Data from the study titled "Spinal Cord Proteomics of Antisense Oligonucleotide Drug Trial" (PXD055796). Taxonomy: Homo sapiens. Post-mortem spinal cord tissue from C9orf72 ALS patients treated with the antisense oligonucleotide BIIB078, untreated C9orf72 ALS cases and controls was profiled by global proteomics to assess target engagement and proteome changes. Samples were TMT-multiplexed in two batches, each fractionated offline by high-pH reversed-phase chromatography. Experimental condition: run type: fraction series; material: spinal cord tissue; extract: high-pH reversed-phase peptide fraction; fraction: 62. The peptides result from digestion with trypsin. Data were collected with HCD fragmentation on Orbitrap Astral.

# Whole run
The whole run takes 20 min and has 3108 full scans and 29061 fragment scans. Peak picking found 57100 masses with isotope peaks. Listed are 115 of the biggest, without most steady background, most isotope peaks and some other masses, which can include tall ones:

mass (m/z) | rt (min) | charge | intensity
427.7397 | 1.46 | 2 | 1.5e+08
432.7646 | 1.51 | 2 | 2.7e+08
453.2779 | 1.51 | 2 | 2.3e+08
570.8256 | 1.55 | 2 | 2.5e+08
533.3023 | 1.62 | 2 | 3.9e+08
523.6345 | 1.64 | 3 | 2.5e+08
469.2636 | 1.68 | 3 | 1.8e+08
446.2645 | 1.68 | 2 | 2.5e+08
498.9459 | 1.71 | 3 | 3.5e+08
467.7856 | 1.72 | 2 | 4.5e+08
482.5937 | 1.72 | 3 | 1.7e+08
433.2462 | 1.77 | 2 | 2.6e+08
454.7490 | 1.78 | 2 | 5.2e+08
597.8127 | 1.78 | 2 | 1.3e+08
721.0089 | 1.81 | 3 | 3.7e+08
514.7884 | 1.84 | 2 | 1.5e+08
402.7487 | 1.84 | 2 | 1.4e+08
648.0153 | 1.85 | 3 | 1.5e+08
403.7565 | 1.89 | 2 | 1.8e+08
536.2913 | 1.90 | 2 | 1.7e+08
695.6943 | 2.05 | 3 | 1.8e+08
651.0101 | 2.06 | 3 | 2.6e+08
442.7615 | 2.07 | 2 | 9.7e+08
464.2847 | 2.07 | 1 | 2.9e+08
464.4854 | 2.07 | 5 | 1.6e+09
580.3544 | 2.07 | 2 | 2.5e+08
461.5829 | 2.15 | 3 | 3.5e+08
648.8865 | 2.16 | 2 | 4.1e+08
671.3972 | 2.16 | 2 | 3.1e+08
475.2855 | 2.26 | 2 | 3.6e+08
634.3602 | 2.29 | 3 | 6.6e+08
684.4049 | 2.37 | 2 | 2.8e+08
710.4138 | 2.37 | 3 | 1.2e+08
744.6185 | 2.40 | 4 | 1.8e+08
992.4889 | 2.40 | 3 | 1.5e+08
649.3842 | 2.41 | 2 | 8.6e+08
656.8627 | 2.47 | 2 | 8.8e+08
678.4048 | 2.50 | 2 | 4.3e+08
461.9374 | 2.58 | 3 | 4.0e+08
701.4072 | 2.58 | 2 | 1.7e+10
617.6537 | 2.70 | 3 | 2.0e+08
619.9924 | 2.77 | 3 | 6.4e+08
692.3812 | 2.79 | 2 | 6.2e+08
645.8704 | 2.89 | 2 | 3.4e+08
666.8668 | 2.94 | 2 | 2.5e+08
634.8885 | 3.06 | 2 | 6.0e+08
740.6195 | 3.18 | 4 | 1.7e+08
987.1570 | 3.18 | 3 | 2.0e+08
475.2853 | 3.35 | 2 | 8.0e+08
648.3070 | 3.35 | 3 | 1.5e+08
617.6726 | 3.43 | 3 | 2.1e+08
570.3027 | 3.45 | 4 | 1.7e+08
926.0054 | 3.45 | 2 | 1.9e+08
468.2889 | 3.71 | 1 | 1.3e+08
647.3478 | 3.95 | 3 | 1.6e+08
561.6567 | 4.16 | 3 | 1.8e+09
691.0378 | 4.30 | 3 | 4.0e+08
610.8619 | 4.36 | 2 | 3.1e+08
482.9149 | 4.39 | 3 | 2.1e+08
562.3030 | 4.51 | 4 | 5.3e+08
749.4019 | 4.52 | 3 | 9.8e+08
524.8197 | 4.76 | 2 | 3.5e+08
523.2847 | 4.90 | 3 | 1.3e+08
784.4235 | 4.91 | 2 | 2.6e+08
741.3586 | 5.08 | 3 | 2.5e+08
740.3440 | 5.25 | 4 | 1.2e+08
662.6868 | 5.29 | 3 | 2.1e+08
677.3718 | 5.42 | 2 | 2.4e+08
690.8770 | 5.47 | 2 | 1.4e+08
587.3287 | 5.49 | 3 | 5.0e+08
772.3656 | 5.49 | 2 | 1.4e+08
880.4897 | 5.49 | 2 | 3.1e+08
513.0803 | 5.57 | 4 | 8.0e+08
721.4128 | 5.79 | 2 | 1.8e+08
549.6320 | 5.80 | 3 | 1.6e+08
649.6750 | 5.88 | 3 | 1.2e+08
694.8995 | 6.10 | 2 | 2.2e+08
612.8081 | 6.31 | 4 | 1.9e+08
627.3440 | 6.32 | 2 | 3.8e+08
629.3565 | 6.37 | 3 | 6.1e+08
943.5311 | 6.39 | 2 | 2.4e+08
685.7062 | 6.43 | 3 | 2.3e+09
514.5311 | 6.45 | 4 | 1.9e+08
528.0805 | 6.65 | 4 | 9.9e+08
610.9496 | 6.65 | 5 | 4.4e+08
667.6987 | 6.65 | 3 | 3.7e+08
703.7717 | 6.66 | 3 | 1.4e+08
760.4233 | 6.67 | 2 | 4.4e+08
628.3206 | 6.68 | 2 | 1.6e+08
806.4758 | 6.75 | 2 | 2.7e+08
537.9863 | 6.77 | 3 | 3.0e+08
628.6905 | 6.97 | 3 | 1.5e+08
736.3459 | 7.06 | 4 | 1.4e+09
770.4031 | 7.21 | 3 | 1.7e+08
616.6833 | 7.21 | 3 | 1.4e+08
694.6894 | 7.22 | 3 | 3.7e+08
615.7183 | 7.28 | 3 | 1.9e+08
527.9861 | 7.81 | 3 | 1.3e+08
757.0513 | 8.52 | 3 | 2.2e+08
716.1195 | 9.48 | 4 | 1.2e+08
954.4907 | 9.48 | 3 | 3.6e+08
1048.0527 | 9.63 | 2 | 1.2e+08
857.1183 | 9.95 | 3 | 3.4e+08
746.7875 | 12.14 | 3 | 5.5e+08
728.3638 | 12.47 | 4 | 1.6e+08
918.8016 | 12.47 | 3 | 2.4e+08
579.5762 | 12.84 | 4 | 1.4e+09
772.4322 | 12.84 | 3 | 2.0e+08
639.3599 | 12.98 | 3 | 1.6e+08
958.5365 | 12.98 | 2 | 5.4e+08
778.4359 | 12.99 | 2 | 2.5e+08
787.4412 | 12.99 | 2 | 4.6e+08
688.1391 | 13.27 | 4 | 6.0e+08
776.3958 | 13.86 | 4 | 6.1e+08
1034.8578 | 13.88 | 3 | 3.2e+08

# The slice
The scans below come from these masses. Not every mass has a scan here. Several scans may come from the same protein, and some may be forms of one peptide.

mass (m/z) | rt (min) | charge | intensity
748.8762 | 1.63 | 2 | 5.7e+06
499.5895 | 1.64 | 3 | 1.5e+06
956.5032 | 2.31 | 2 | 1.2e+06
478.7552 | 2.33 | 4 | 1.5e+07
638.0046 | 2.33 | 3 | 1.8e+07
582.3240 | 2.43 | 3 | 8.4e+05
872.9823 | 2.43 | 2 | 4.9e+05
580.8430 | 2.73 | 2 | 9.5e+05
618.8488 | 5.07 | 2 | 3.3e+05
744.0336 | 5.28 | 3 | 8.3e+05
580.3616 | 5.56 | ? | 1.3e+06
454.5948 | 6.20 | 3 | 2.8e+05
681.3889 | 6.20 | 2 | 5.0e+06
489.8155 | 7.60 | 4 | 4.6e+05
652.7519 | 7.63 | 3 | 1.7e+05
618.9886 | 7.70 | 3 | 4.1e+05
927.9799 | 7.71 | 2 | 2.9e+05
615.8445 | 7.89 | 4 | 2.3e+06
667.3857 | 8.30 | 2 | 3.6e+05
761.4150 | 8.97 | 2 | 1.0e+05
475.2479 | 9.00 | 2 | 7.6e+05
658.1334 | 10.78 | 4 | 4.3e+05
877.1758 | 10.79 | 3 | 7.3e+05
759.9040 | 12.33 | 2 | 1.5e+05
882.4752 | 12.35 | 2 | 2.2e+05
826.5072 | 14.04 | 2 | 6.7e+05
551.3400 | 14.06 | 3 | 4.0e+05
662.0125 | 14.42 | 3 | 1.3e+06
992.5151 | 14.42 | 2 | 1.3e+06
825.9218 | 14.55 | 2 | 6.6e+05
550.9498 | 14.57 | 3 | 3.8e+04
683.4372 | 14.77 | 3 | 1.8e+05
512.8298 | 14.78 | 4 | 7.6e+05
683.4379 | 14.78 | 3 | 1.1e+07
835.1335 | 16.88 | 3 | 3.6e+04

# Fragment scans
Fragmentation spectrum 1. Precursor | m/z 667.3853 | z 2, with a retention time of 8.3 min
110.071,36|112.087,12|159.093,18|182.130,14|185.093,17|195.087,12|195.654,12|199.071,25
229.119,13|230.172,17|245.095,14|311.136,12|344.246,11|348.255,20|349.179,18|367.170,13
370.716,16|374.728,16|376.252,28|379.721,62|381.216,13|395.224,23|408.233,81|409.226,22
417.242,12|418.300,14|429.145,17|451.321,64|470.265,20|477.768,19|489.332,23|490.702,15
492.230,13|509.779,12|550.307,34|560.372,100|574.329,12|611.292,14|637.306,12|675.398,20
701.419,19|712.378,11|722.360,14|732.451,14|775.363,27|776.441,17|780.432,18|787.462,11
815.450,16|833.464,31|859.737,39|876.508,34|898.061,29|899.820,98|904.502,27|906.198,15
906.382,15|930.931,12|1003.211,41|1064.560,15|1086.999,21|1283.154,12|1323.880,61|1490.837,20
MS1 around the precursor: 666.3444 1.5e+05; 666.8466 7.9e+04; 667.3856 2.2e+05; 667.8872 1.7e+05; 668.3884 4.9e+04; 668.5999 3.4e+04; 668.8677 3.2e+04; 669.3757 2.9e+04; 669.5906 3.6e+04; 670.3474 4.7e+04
Candidate: (+304.21)-AIADTGANVVV
Confidence: very strong
Matched peaks:
mz,ion
376.252,b1
489.332,b2
560.372,b3
675.398,b4
776.441,b5
833.464,b6
904.502,b7
815.450,b6-H2O
348.255,a1
876.508,a7

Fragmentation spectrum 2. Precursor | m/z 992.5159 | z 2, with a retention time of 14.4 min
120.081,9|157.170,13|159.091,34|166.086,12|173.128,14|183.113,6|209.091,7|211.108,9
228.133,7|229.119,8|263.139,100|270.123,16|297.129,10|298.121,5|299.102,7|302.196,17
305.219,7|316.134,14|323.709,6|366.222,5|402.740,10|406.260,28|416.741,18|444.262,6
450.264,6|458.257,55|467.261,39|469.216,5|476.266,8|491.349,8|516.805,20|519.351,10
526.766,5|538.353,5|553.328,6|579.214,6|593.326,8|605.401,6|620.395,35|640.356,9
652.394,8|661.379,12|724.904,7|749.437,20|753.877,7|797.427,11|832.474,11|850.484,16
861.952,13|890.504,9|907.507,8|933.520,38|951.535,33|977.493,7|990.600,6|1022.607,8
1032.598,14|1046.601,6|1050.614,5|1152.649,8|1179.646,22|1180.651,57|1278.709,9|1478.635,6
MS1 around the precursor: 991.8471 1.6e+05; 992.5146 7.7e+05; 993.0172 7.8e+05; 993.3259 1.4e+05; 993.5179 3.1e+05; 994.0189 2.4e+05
Candidate: (+304.21)-TITETTVEVQWEPF
Confidence: very strong
Matched peaks:
mz,ion
166.086,y1
263.139,y2
406.260,b1
519.351,b2
620.395,b3
749.437,b4
850.484,b5
951.535,b6
1050.614,b7
1179.646,b8
1278.709,b9
832.474,b5-H2O
933.520,b6-H2O
1032.598,b7-H2O
491.349,a2
1022.607,a7
211.108,int VE-H2O
228.133,int VQ
229.119,int VE
120.081,immonium F
159.091,immonium W

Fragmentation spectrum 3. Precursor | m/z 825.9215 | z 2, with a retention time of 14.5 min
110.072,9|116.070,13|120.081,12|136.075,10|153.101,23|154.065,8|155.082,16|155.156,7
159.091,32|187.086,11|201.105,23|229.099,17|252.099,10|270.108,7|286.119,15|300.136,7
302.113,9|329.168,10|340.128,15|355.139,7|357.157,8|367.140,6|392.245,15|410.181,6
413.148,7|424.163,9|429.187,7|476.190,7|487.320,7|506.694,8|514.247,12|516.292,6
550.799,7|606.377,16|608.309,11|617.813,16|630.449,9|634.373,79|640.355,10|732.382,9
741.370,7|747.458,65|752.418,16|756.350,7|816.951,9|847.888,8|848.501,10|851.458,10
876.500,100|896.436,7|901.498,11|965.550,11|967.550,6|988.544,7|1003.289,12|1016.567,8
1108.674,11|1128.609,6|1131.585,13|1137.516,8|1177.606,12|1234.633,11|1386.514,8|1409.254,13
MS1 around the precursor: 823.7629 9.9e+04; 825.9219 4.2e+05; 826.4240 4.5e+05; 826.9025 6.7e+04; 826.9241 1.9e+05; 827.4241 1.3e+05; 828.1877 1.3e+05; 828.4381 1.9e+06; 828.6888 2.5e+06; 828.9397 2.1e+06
Candidate: (+304.21)-SIELEWDGPMAV
Confidence: very strong
Matched peaks:
mz,ion
392.245,b1
634.373,b3
747.458,b4
876.500,b5
1177.606,b7
1234.633,b8
487.320,b2-H2O
606.377,a3
848.501,a5
270.108,int DGP
300.136,int PMA
357.157,int GPMA
159.091,immonium W

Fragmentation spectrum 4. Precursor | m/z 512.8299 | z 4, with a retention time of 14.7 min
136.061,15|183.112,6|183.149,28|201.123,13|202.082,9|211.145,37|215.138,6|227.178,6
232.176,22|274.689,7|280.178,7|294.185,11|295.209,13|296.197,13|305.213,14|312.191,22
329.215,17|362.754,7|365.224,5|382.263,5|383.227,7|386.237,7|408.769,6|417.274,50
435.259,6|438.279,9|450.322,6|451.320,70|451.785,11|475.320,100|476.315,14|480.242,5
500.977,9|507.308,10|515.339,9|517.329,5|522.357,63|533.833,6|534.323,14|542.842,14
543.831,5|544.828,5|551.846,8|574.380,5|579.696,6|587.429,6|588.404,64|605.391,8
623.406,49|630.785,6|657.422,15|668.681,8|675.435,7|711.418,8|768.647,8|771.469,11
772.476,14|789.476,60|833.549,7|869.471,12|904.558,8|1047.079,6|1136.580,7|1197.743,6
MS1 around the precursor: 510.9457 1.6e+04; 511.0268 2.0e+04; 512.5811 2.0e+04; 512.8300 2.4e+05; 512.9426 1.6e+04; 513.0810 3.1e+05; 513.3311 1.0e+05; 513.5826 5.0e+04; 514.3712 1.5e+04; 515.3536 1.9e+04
Candidate: (+304.21)-AVISNILSLPITAK(+304.21)
Confidence: very strong
Matched peaks:
mz,ion
451.320,y1
522.357,y2
623.406,y3
833.549,y5
417.274,y5++
517.329,y7++
475.320,b2
588.404,b3
675.435,b4
789.476,b5
605.391,y3-H2O
657.422,b4-H2O
771.469,b5-H2O
1197.743,b9-H2O
183.112,int IS-H2O
183.149,int LP-CO
201.123,int IS
202.082,int SN
211.145,int LP
215.138,int IT
312.191,int PIT
383.227,int PITA
305.213,cleaved tag

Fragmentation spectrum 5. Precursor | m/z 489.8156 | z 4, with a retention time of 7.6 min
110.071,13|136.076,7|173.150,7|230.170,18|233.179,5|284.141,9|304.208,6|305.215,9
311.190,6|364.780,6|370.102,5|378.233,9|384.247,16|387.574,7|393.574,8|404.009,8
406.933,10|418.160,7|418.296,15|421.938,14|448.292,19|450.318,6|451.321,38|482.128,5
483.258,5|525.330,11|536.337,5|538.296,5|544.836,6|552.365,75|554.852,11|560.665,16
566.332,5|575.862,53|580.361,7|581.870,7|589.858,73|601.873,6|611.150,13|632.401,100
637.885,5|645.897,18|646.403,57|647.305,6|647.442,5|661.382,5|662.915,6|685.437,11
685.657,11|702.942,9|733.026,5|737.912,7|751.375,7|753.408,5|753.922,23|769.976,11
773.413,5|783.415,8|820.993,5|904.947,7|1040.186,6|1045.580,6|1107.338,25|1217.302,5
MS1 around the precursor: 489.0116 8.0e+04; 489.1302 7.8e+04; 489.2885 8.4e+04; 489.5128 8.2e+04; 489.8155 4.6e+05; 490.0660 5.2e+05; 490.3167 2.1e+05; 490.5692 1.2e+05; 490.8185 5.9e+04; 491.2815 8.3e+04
Candidate: (+304.21)-LLAHRPWLITK(+304.21)
Confidence: very strong
Matched peaks:
mz,ion
451.321,y1
552.365,y2
769.976,y10++
418.296,b1
448.292,b5++
589.858,b7++
393.574,b7+++
646.403,b8++
702.942,b9++
647.442,y3-H2O
637.885,b8-NH3++
110.071,immonium H
305.215,cleaved tag

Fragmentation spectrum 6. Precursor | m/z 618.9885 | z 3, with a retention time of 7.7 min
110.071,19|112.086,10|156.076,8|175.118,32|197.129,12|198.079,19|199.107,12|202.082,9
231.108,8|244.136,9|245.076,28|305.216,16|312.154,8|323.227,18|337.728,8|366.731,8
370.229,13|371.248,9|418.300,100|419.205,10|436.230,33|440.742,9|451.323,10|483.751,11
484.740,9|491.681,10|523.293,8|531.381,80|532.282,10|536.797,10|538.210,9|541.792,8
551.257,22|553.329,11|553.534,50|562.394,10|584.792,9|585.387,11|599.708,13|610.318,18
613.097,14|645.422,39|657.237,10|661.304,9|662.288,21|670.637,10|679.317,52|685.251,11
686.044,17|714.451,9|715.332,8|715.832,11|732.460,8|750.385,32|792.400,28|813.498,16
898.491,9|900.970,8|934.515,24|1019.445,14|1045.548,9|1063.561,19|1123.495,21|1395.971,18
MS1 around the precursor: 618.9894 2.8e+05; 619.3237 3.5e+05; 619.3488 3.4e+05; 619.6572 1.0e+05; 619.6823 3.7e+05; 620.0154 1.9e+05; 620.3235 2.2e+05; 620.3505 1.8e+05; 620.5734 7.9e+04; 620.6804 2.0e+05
Candidate: (+304.21)-LINSSDELQDNFR
Confidence: very strong
Matched peaks:
mz,ion
175.118,y1
436.230,y3
551.257,y4
679.317,y5
792.400,y6
1123.495,y9
418.300,b1
531.381,b2
645.422,b3
732.460,b4
934.515,b6
1063.561,b7
419.205,y3-NH3
661.304,y5-H2O
662.288,y5-NH3
1019.445,y8-NH3
714.451,b4-H2O
1045.548,b7-H2O
202.082,int NS
245.076,int DE
112.086,immonium R-NH3
305.216,cleaved tag

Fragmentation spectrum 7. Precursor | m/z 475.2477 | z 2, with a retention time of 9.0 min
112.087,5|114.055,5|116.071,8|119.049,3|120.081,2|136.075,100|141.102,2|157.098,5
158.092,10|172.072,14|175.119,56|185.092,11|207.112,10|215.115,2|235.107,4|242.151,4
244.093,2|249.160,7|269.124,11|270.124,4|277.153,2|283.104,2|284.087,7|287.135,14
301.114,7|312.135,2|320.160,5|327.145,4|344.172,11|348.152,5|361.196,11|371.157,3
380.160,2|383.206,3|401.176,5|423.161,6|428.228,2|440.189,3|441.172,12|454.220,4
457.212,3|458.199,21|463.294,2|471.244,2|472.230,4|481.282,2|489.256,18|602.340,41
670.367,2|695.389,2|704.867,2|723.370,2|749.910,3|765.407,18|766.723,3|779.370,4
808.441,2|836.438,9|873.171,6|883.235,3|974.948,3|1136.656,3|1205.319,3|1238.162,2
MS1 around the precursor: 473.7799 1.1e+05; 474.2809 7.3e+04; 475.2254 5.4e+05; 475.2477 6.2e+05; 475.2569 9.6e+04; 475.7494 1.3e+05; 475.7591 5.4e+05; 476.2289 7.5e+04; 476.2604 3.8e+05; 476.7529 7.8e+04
Candidate: (+42.01)-AAYLQWR
Confidence: very strong
Matched peaks:
mz,ion
175.119,y1
361.196,y2
489.256,y3
602.340,y4
765.407,y5
383.206,y5++
836.438,y6
114.055,b1
185.092,b2
348.152,b3
158.092,y1-NH3
344.172,y2-NH3
471.244,y3-H2O
472.230,y3-NH3
157.098,a2
320.160,a3
207.112,int AY-CO
235.107,int AY
242.151,int LQ
249.160,int YL-CO
277.153,int YL
428.228,int LQW
112.087,immonium R-NH3
136.075,immonium Y

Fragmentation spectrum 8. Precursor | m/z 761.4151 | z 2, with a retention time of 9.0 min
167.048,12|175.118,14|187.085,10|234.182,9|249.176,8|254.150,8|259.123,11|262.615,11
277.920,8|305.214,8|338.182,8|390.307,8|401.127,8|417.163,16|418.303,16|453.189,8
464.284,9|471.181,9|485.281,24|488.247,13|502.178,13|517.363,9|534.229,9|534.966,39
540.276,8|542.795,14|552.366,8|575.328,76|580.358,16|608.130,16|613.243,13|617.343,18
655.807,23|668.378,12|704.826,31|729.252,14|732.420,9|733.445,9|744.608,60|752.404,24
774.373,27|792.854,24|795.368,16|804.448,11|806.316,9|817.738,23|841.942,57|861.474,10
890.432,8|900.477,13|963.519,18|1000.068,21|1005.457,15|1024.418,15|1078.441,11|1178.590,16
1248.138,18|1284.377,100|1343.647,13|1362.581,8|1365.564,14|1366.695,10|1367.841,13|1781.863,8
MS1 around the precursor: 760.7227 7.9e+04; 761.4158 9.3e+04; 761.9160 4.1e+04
Candidate: (+304.21)-IVDAEDTWIR
Confidence: moderate
Matched peaks:
mz,ion
175.118,y1
575.328,y4
890.432,y7
1005.457,y8
517.363,b2
752.404,precursor-H2O++
305.214,cleaved tag

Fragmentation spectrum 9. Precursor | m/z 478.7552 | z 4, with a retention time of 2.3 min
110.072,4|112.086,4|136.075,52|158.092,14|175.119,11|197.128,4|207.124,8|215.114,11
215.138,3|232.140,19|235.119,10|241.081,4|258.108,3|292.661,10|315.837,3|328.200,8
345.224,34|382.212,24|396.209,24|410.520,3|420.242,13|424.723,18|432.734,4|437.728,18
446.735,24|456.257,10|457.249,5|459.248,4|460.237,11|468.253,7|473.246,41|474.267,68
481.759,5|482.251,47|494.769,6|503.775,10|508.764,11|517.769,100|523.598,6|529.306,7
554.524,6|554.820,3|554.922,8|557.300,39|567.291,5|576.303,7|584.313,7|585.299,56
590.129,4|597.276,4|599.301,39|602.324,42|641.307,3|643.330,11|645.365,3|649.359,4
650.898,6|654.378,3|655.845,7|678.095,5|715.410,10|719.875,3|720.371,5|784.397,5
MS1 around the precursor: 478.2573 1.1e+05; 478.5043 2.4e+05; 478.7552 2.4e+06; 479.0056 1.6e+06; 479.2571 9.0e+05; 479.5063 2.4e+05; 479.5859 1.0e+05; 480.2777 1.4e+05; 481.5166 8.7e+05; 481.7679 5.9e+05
Candidate: (+304.21)-DHPHTAAYLQELGR
Confidence: very strong
Matched peaks:
mz,ion
175.119,y1
232.140,y2
345.224,y3
474.267,y4
602.324,y5
715.410,y6
420.242,b1
557.300,b2
396.209,b4++
446.735,b5++
482.251,b6++
517.769,b7++
599.301,b8++
655.845,b9++
719.875,b10++
784.397,b11++
158.092,y1-NH3
215.114,y2-NH3
328.200,y3-NH3
456.257,y4-H2O
584.313,y5-H2O
585.299,y5-NH3
292.661,y5-H2O++
437.728,b5-H2O++
473.246,b6-H2O++
508.764,b7-H2O++
529.306,a2
207.124,int HP-CO
235.119,int HP
258.108,int QE
641.307,int PHTAAY
110.072,immonium H
112.086,immonium R-NH3
136.075,immonium Y
720.371,b10++ isotope

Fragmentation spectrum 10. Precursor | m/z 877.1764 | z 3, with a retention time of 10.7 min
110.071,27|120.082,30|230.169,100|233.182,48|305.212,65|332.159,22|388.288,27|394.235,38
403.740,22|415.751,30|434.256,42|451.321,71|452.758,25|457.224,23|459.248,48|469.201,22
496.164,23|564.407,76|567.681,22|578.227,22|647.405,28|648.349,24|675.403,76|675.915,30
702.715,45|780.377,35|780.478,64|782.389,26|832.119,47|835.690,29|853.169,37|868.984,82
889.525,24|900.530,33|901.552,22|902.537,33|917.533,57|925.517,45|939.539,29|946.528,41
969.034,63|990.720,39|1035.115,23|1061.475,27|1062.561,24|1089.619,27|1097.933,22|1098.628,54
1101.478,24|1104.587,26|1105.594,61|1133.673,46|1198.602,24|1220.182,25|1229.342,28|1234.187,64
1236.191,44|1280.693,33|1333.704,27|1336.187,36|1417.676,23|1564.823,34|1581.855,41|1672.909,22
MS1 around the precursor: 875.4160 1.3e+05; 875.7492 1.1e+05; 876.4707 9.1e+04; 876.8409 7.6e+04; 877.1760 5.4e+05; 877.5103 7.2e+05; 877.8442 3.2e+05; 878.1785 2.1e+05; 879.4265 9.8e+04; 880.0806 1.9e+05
Candidate: (+304.21)-EQLLEK(+304.21)EEEISELK(+304.21)
Confidence: very strong
Matched peaks:
mz,ion
451.321,y1
564.407,y2
780.478,y4
1280.693,y8
1098.628,y13++
434.256,b1
675.403,b3
917.533,b5
868.984,b9++
925.517,b10++
969.034,b11++
1089.619,y13-H2O++
647.405,a3
305.212,cleaved tag

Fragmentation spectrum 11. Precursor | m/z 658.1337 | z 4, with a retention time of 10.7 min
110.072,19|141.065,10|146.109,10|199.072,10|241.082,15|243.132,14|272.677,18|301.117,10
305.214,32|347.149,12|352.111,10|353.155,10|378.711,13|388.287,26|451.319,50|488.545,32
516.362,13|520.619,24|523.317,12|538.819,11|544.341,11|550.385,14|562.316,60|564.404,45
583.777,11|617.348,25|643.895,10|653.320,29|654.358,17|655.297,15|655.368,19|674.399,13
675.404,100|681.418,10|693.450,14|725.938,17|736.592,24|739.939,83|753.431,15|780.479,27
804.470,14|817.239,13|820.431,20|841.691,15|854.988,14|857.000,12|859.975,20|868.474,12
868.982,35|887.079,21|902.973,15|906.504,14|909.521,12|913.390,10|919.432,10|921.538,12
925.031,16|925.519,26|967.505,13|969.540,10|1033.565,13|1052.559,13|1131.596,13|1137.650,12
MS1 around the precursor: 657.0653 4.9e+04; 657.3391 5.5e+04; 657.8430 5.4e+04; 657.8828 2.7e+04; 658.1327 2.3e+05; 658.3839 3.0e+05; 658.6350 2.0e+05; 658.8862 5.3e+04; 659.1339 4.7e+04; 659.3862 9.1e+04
The same neutral mass as scan 10, in a different charge state and at about the same time. The peaks in common include scan 10's b3, b9++, b10++, y1, y2 and y4.
Candidate: (+304.21)-EQLLEK(+304.21)EEEISELK(+304.21)
Confidence: very strong
Matched peaks:
mz,ion
451.319,y1
564.404,y2
693.450,y3
780.479,y4
857.000,y9++
921.538,y10++
562.316,b2
675.404,b3
739.939,b7++
804.470,b8++
868.982,b9++
925.519,b10++
1033.565,b12++
969.540,y11-NH3++
859.975,b9-H2O++
243.132,int LE
305.214,cleaved tag

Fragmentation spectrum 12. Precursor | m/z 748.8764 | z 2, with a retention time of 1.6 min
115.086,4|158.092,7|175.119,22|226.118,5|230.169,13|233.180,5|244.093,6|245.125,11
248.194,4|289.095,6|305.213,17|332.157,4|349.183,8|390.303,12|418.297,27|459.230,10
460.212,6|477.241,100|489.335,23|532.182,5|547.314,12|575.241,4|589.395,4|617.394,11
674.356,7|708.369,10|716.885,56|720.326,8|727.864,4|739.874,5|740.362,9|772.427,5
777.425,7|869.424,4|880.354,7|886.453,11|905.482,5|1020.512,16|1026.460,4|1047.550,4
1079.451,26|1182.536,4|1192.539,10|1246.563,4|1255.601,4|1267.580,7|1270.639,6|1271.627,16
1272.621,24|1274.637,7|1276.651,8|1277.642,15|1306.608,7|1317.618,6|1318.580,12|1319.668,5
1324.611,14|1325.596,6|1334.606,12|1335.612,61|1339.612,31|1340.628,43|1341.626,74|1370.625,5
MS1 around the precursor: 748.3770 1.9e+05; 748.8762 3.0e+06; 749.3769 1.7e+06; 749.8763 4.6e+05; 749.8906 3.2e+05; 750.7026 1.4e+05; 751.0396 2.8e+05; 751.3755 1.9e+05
Candidate: (+304.21)-LAQC(+57.02)QDQSSR
Confidence: very strong
Matched peaks:
mz,ion
175.119,y1
349.183,y3
477.241,y4
720.326,y6
880.354,y7
1079.451,y9
418.297,b1
489.335,b2
617.394,b3
777.425,b4
905.482,b5
1020.512,b6
158.092,y1-NH3
245.125,y2-NH3
332.157,y3-NH3
459.230,y4-H2O
460.212,y4-NH3
575.241,y5-NH3
390.303,a1
589.395,a3
739.874,precursor-H2O++
740.362,precursor-NH3++
532.182,int QC(+57.02)QD
305.213,cleaved tag

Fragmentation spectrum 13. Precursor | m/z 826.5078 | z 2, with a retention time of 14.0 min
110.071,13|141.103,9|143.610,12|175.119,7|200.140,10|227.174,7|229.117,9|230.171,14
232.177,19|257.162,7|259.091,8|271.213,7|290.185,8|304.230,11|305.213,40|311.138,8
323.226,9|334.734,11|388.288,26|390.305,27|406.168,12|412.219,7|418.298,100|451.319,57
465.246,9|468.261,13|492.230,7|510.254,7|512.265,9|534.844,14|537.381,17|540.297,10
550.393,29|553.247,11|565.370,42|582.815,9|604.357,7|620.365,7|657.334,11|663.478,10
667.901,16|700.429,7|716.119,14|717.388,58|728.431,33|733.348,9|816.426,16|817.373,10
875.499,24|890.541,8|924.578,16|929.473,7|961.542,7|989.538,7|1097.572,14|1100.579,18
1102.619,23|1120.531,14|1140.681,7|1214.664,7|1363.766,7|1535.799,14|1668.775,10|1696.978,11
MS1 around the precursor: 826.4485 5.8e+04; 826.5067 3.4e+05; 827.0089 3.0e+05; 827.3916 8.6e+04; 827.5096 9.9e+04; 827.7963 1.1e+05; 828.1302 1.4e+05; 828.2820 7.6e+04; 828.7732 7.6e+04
Candidate: (+304.21)-LFYFNIVK(+304.21)
Confidence: very strong
Matched peaks:
mz,ion
451.319,y1
550.393,y2
663.478,y3
924.578,y5
418.298,b1
565.370,b2
728.431,b3
875.499,b4
989.538,b5
1102.619,b6
390.305,a1
537.381,a2
700.429,a3
961.542,a5
305.213,cleaved tag

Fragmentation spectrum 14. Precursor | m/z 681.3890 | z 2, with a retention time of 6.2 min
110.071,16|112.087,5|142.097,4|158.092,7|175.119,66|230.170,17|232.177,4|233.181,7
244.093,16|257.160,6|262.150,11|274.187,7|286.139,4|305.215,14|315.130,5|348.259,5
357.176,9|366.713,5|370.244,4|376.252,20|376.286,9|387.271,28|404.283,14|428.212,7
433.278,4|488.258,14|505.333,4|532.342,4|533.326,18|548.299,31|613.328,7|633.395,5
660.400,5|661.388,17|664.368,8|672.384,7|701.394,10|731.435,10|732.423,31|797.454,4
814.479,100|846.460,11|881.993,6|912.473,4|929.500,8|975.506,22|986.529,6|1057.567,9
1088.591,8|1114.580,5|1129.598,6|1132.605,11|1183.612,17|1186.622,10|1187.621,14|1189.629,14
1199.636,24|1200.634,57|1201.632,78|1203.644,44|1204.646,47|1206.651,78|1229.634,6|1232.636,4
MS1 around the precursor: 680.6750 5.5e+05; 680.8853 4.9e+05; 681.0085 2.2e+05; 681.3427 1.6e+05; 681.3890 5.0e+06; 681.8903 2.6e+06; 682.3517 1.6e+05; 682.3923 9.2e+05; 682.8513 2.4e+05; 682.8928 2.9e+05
Candidate: (+304.21)-AGDLANELVR
Confidence: very strong
Matched peaks:
mz,ion
175.119,y1
274.187,y2
387.271,y3
701.394,y6
814.479,y7
929.500,y8
986.529,y9
376.252,b1
433.278,b2
548.299,b3
661.388,b4
732.423,b5
846.460,b6
975.506,b7
1088.591,b8
158.092,y1-NH3
257.160,y2-NH3
370.244,y3-NH3
613.328,y5-NH3
797.454,y7-NH3
912.473,y8-NH3
348.259,a1
672.384,precursor-H2O++
286.139,int GDL
315.130,int ANE
357.176,int NEL
428.212,int LANE
112.087,immonium R-NH3
305.215,cleaved tag

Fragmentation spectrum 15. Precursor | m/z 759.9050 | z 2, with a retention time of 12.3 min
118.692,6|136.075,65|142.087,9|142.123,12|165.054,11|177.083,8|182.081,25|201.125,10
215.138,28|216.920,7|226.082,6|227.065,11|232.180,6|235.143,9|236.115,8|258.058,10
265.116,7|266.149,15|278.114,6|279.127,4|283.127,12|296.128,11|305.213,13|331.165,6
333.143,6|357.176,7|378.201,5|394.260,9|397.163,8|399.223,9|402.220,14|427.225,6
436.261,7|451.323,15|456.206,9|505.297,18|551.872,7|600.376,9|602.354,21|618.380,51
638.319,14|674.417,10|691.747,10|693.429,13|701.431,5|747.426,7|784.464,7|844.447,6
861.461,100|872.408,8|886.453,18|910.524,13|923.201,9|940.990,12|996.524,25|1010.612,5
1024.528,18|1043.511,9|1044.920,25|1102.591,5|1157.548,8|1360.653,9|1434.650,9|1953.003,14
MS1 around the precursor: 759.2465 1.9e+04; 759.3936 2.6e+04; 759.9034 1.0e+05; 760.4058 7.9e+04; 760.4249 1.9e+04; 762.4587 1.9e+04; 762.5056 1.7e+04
Candidate: (+304.21)-AEIENYVLTY
Confidence: very strong
Matched peaks:
mz,ion
182.081,y1
283.127,y2
505.297,b2
618.380,b3
747.426,b4
861.461,b5
1024.528,b6
265.116,y2-H2O
378.201,y3-H2O
600.376,b3-H2O
844.447,b5-NH3
357.176,int IEN
136.075,immonium Y
305.213,cleaved tag

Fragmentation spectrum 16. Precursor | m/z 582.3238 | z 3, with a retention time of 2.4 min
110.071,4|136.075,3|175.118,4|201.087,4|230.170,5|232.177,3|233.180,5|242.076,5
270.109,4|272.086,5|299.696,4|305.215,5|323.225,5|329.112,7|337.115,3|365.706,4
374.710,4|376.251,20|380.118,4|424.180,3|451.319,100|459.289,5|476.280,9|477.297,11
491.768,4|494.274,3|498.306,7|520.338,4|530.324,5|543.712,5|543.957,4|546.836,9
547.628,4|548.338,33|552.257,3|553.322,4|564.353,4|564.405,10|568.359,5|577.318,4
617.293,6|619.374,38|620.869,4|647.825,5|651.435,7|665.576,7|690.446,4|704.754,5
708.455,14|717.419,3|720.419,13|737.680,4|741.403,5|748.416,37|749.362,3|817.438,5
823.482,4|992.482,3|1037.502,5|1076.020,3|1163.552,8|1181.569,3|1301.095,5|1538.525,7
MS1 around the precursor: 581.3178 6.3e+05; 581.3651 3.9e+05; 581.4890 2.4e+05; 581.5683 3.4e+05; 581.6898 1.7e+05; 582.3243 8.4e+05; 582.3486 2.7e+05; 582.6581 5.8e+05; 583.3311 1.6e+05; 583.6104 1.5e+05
Candidate: (+304.21)-ATAAESSDGSIK(+304.21)
Confidence: very strong
Matched peaks:
mz,ion
451.319,y1
564.405,y2
651.435,y3
708.455,y4
823.482,y5
376.251,b1
477.297,b2
548.338,b3
619.374,b4
748.416,b5
1037.502,b8
1181.569,b10
690.446,y4-H2O
459.289,b2-H2O
530.324,b3-H2O
817.438,b6-H2O
1163.552,b10-H2O
520.338,a3
720.419,a5
201.087,int AE
305.215,cleaved tag

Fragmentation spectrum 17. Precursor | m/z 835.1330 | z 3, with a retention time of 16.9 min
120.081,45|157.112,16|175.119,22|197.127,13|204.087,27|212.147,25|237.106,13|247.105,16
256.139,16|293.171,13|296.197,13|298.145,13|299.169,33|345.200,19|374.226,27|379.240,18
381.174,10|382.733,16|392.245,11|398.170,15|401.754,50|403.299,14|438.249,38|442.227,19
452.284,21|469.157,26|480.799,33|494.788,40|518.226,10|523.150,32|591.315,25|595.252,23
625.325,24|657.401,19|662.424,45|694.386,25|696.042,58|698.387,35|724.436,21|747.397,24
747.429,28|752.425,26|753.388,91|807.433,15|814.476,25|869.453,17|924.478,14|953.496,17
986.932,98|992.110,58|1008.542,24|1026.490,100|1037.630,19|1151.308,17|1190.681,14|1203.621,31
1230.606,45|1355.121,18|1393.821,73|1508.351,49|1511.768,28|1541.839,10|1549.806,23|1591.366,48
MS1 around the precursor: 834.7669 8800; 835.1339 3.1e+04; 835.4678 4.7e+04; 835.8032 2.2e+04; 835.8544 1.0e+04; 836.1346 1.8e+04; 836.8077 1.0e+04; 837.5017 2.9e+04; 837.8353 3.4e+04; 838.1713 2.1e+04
Candidate: (+304.21)-SQVQQLISLPMWMGLQLAR
Confidence: weak
Matched peaks:
mz,ion
175.119,y1
657.401,y6
392.245,b1
747.429,b4

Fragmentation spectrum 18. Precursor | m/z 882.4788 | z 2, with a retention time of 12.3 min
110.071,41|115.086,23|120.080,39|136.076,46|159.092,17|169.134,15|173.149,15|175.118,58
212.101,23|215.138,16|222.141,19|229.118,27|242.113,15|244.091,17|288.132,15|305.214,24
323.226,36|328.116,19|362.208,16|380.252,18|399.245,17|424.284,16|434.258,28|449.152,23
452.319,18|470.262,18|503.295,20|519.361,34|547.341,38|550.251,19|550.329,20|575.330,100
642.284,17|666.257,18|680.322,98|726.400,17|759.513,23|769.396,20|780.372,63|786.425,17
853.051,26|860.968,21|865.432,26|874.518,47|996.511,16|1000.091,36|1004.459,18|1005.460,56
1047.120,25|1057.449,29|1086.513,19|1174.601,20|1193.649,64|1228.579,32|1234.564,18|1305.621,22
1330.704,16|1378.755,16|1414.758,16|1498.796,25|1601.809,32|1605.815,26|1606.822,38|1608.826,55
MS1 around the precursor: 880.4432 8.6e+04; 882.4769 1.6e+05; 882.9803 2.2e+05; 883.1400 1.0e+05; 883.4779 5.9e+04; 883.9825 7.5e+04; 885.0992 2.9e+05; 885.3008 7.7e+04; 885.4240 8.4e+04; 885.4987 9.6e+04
Candidate: (+304.21)-ELIVDAEDTWIR
Confidence: very strong
Matched peaks:
mz,ion
175.118,y1
575.330,y4
1005.460,y8
1330.704,y11
434.258,b1
547.341,b2
874.518,b5
1086.513,y9-H2O
159.092,immonium W
305.214,cleaved tag

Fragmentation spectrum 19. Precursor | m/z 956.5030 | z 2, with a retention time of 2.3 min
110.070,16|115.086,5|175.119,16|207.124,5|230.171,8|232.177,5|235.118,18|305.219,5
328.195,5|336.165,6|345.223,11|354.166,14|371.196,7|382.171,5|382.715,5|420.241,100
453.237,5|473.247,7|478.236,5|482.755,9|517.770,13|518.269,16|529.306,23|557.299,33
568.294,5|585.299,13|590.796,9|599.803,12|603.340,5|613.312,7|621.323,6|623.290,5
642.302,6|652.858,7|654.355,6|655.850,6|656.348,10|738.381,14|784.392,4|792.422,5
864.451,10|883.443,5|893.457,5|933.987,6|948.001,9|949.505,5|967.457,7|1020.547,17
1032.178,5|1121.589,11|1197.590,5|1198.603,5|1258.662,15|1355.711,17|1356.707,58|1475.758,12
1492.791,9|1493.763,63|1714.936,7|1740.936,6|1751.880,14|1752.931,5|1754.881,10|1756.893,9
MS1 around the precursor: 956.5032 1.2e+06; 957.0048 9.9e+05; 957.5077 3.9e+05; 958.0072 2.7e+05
Same neutral mass as scan 9, at another charge and at about the same time. The peaks in common include scan 9's b1, b2, b7++, b9++, b11++, y1 and y3.
Candidate: (+304.21)-DHPHTAAYLQELGR
Confidence: very strong
Matched peaks:
mz,ion
175.119,y1
345.223,y3
949.505,y8
1020.547,y9
1121.589,y10
1258.662,y11
1355.711,y12
1492.791,y13
420.241,b1
557.299,b2
654.355,b3
517.770,b7++
1197.590,b8
655.850,b9++
784.392,b11++
328.195,y3-NH3
585.299,y5-NH3
621.323,y11-NH3++
1475.758,y13-NH3
738.381,y13-NH3++
529.306,a2
948.001,precursor-NH3++
207.124,int HP-CO
235.118,int HP
336.165,int PHT
110.070,immonium H
518.269,b7++ isotope
1198.603,b8 isotope

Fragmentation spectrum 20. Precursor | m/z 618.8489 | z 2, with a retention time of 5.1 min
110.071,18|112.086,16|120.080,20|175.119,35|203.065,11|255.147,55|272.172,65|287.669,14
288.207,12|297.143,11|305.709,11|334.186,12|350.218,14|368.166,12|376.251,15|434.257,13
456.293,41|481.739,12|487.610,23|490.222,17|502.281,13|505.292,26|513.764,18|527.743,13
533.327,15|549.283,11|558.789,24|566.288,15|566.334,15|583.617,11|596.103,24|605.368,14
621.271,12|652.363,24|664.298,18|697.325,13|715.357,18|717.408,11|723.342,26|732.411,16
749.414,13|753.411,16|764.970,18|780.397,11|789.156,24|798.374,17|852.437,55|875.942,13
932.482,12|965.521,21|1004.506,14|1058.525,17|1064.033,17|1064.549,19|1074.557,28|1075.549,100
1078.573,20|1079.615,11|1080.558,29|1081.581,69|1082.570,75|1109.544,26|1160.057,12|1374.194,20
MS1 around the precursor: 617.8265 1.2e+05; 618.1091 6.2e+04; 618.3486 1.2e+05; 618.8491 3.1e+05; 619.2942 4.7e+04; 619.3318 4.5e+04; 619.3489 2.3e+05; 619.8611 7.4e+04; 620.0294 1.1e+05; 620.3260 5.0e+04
Candidate: (+304.21)-EAFEAIPR
Confidence: very strong
Matched peaks:
mz,ion
175.119,y1
272.172,y2
456.293,y4
732.411,y6
434.257,b1
505.292,b2
652.363,b3
852.437,b5
965.521,b6
255.147,y2-NH3
112.086,immonium R-NH3
120.080,immonium F

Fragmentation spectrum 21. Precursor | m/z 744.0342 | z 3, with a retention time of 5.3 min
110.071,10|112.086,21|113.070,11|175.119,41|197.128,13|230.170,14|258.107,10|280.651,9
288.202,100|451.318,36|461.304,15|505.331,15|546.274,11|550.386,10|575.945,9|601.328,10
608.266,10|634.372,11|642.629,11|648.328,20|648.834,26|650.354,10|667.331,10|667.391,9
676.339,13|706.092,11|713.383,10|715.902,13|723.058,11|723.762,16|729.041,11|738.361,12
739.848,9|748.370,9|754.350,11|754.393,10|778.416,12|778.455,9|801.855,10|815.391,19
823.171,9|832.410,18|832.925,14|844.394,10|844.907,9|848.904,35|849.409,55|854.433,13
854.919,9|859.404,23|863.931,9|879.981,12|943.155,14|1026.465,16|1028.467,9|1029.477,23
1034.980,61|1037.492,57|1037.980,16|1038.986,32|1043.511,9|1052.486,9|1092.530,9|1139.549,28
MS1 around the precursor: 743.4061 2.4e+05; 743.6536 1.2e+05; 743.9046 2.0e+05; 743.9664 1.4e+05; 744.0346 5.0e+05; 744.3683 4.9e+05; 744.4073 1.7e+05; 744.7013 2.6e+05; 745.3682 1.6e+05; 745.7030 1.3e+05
Candidate: (+304.21)-NDGSQERPYFMSPELR
Confidence: strong
Matched peaks:
mz,ion
175.119,y1
288.202,y2
601.328,y5
1139.549,y9
648.328,y10++
848.904,y14++
546.274,b7++
676.339,b9++
815.391,b11++
667.331,b9-H2O++
738.361,precursor-NH3+++
112.086,immonium R-NH3
648.834,y10++ isotope
849.409,y14++ isotope

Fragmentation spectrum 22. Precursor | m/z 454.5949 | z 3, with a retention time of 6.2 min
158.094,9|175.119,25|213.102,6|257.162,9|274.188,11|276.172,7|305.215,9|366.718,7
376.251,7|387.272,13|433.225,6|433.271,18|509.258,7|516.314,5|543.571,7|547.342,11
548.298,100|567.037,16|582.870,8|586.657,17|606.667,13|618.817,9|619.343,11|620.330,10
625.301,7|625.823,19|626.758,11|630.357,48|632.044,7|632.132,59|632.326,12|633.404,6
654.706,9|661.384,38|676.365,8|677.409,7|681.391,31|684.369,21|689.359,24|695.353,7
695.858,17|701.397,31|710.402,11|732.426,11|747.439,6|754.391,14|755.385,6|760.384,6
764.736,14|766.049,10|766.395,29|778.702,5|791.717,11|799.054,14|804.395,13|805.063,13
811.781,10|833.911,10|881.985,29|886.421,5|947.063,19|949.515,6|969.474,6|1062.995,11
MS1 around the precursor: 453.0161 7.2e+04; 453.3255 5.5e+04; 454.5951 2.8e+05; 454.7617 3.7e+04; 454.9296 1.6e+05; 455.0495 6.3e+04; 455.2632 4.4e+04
Same neutral mass as scan 14, at another charge and at about the same time. Shared peaks include scan 14's b2, b3, b4, b5, y1, y2, y3 and y6.
Candidate: (+304.21)-AGDLANELVR
Confidence: very strong
Matched peaks:
mz,ion
175.119,y1
274.188,y2
387.272,y3
516.314,y4
630.357,y5
701.397,y6
376.251,b1
433.271,b2
548.298,b3
661.384,b4
732.426,b5
158.094,y1-NH3
257.162,y2-NH3
684.369,y6-NH3
681.391,precursor++
305.215,cleaved tag

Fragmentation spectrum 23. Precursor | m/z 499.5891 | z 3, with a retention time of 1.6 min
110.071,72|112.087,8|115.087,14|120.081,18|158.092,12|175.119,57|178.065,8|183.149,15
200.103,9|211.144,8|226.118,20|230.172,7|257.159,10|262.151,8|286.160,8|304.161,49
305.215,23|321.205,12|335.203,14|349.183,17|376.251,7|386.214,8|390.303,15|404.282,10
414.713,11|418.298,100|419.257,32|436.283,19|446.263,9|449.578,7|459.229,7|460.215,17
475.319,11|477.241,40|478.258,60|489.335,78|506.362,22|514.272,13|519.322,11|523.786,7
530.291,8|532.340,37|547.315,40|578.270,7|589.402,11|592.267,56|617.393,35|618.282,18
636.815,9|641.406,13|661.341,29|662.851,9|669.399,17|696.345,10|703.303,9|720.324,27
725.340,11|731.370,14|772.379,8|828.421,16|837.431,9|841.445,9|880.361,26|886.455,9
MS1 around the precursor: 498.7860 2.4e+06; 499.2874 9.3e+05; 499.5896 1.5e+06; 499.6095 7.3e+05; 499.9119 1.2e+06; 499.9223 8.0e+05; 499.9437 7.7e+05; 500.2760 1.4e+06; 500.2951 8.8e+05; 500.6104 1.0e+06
Same neutral mass as scan 12, at another charge and at about the same time. The peaks in common include scan 12's b1, b2, b3, y1, y3, y4, y6 and y7.
Candidate: (+304.21)-LAQC(+57.02)QDQSSR
Confidence: strong
Matched peaks:
mz,ion
175.119,y1
262.151,y2
349.183,y3
477.241,y4
592.267,y5
720.324,y6
880.361,y7
418.298,b1
489.335,b2
617.393,b3
158.092,y1-NH3
459.229,y4-H2O
460.215,y4-NH3
703.303,y6-NH3
390.303,a1
589.402,a3
112.087,immonium R-NH3
305.215,cleaved tag

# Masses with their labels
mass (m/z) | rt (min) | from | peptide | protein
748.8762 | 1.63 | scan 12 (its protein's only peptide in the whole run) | (+304.21)-LAQC(+57.02)QDQSSR | OLFML3 (rests on one peptide)
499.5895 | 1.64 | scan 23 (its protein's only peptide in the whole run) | (+304.21)-LAQC(+57.02)QDQSSR | OLFML3 (rests on one peptide)
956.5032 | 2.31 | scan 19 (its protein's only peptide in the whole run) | (+304.21)-DHPHTAAYLQELGR | PTRHD1 (rests on one peptide)
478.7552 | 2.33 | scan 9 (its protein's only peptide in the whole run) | (+304.21)-DHPHTAAYLQELGR | PTRHD1 (rests on one peptide)
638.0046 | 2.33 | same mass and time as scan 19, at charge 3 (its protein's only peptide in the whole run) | (+304.21)-DHPHTAAYLQELGR | PTRHD1 (rests on one peptide)
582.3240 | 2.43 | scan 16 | (+304.21)-ATAAESSDGSIK(+304.21) | KALRN
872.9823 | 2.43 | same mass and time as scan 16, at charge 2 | (+304.21)-ATAAESSDGSIK(+304.21) | KALRN
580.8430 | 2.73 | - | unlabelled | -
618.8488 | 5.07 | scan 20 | (+304.21)-EAFEAIPR | CCT8
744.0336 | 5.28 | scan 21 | (+304.21)-NDGSQERPYFMSPELR | SLC44A2
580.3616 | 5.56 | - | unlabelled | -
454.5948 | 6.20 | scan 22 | (+304.21)-AGDLANELVR | TNS3
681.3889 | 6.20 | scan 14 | (+304.21)-AGDLANELVR | TNS3
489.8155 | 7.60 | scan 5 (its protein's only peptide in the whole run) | (+304.21)-LLAHRPWLITK(+304.21) | SESN2 (or a close relative) (rests on one peptide)
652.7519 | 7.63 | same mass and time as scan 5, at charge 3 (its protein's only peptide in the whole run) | (+304.21)-LLAHRPWLITK(+304.21) | SESN2 (or a close relative) (rests on one peptide)
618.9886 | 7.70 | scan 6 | (+304.21)-LINSSDELQDNFR | MTMR12
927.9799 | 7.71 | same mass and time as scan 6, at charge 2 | (+304.21)-LINSSDELQDNFR | MTMR12
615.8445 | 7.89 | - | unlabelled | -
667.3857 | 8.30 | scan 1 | (+304.21)-AIADTGANVVV | CCT8
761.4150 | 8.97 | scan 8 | (+304.21)-IVDAEDTWIR (uncertain) | TNR, if the peptide is right
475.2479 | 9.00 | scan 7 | (+42.01)-AAYLQWR | VPS11
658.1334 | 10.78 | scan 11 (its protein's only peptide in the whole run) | (+304.21)-EQLLEK(+304.21)EEEISELK(+304.21) | PPFIA2 (rests on one peptide)
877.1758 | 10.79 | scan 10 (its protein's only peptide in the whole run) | (+304.21)-EQLLEK(+304.21)EEEISELK(+304.21) | PPFIA2 (rests on one peptide)
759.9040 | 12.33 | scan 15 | (+304.21)-AEIENYVLTY | TNR
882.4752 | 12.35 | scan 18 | (+304.21)-ELIVDAEDTWIR | TNR
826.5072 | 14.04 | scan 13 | (+304.21)-LFYFNIVK(+304.21) | SLC44A2 (or a close relative)
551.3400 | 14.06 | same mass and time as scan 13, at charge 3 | (+304.21)-LFYFNIVK(+304.21) | SLC44A2 (or a close relative)
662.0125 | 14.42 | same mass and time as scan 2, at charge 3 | (+304.21)-TITETTVEVQWEPF | TNR
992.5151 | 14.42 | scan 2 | (+304.21)-TITETTVEVQWEPF | TNR
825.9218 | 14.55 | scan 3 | (+304.21)-SIELEWDGPMAV | TNR
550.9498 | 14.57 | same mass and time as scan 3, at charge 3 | (+304.21)-SIELEWDGPMAV | TNR
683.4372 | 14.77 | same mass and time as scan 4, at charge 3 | (+304.21)-AVISNILSLPITAK(+304.21) | TNR
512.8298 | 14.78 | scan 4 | (+304.21)-AVISNILSLPITAK(+304.21) | TNR
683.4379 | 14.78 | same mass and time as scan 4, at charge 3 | (+304.21)-AVISNILSLPITAK(+304.21) | TNR
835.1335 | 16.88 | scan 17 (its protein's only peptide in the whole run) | (+304.21)-SQVQQLISLPMWMGLQLAR (uncertain) | AQR, if the peptide is right (rests on one peptide)

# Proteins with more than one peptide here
- Scans 1 and 20: 2 peptides of T-complex protein 1 subunit theta (CCT8, P50990). These scans cover residues 282-292 and 443-450 of its 548 residues.
- Scans 2, 3, 4, 15 and 18: 5 peptides of Tenascin-R (TNR, Q92752). These scans cover residues 341-352, 397-410, 425-438, 1066-1075 and 1084-1095 of its 1358 residues. Scan 8 may belong here too.
- Scans 13 and 21: 2 peptides of Isoform 2 of Choline transporter-like protein 2 (SLC44A2, Q8IWA5-2). These scans cover residues 87-94 and 678-693 of its 711 residues. 1 of the peptides could also come from a close relative.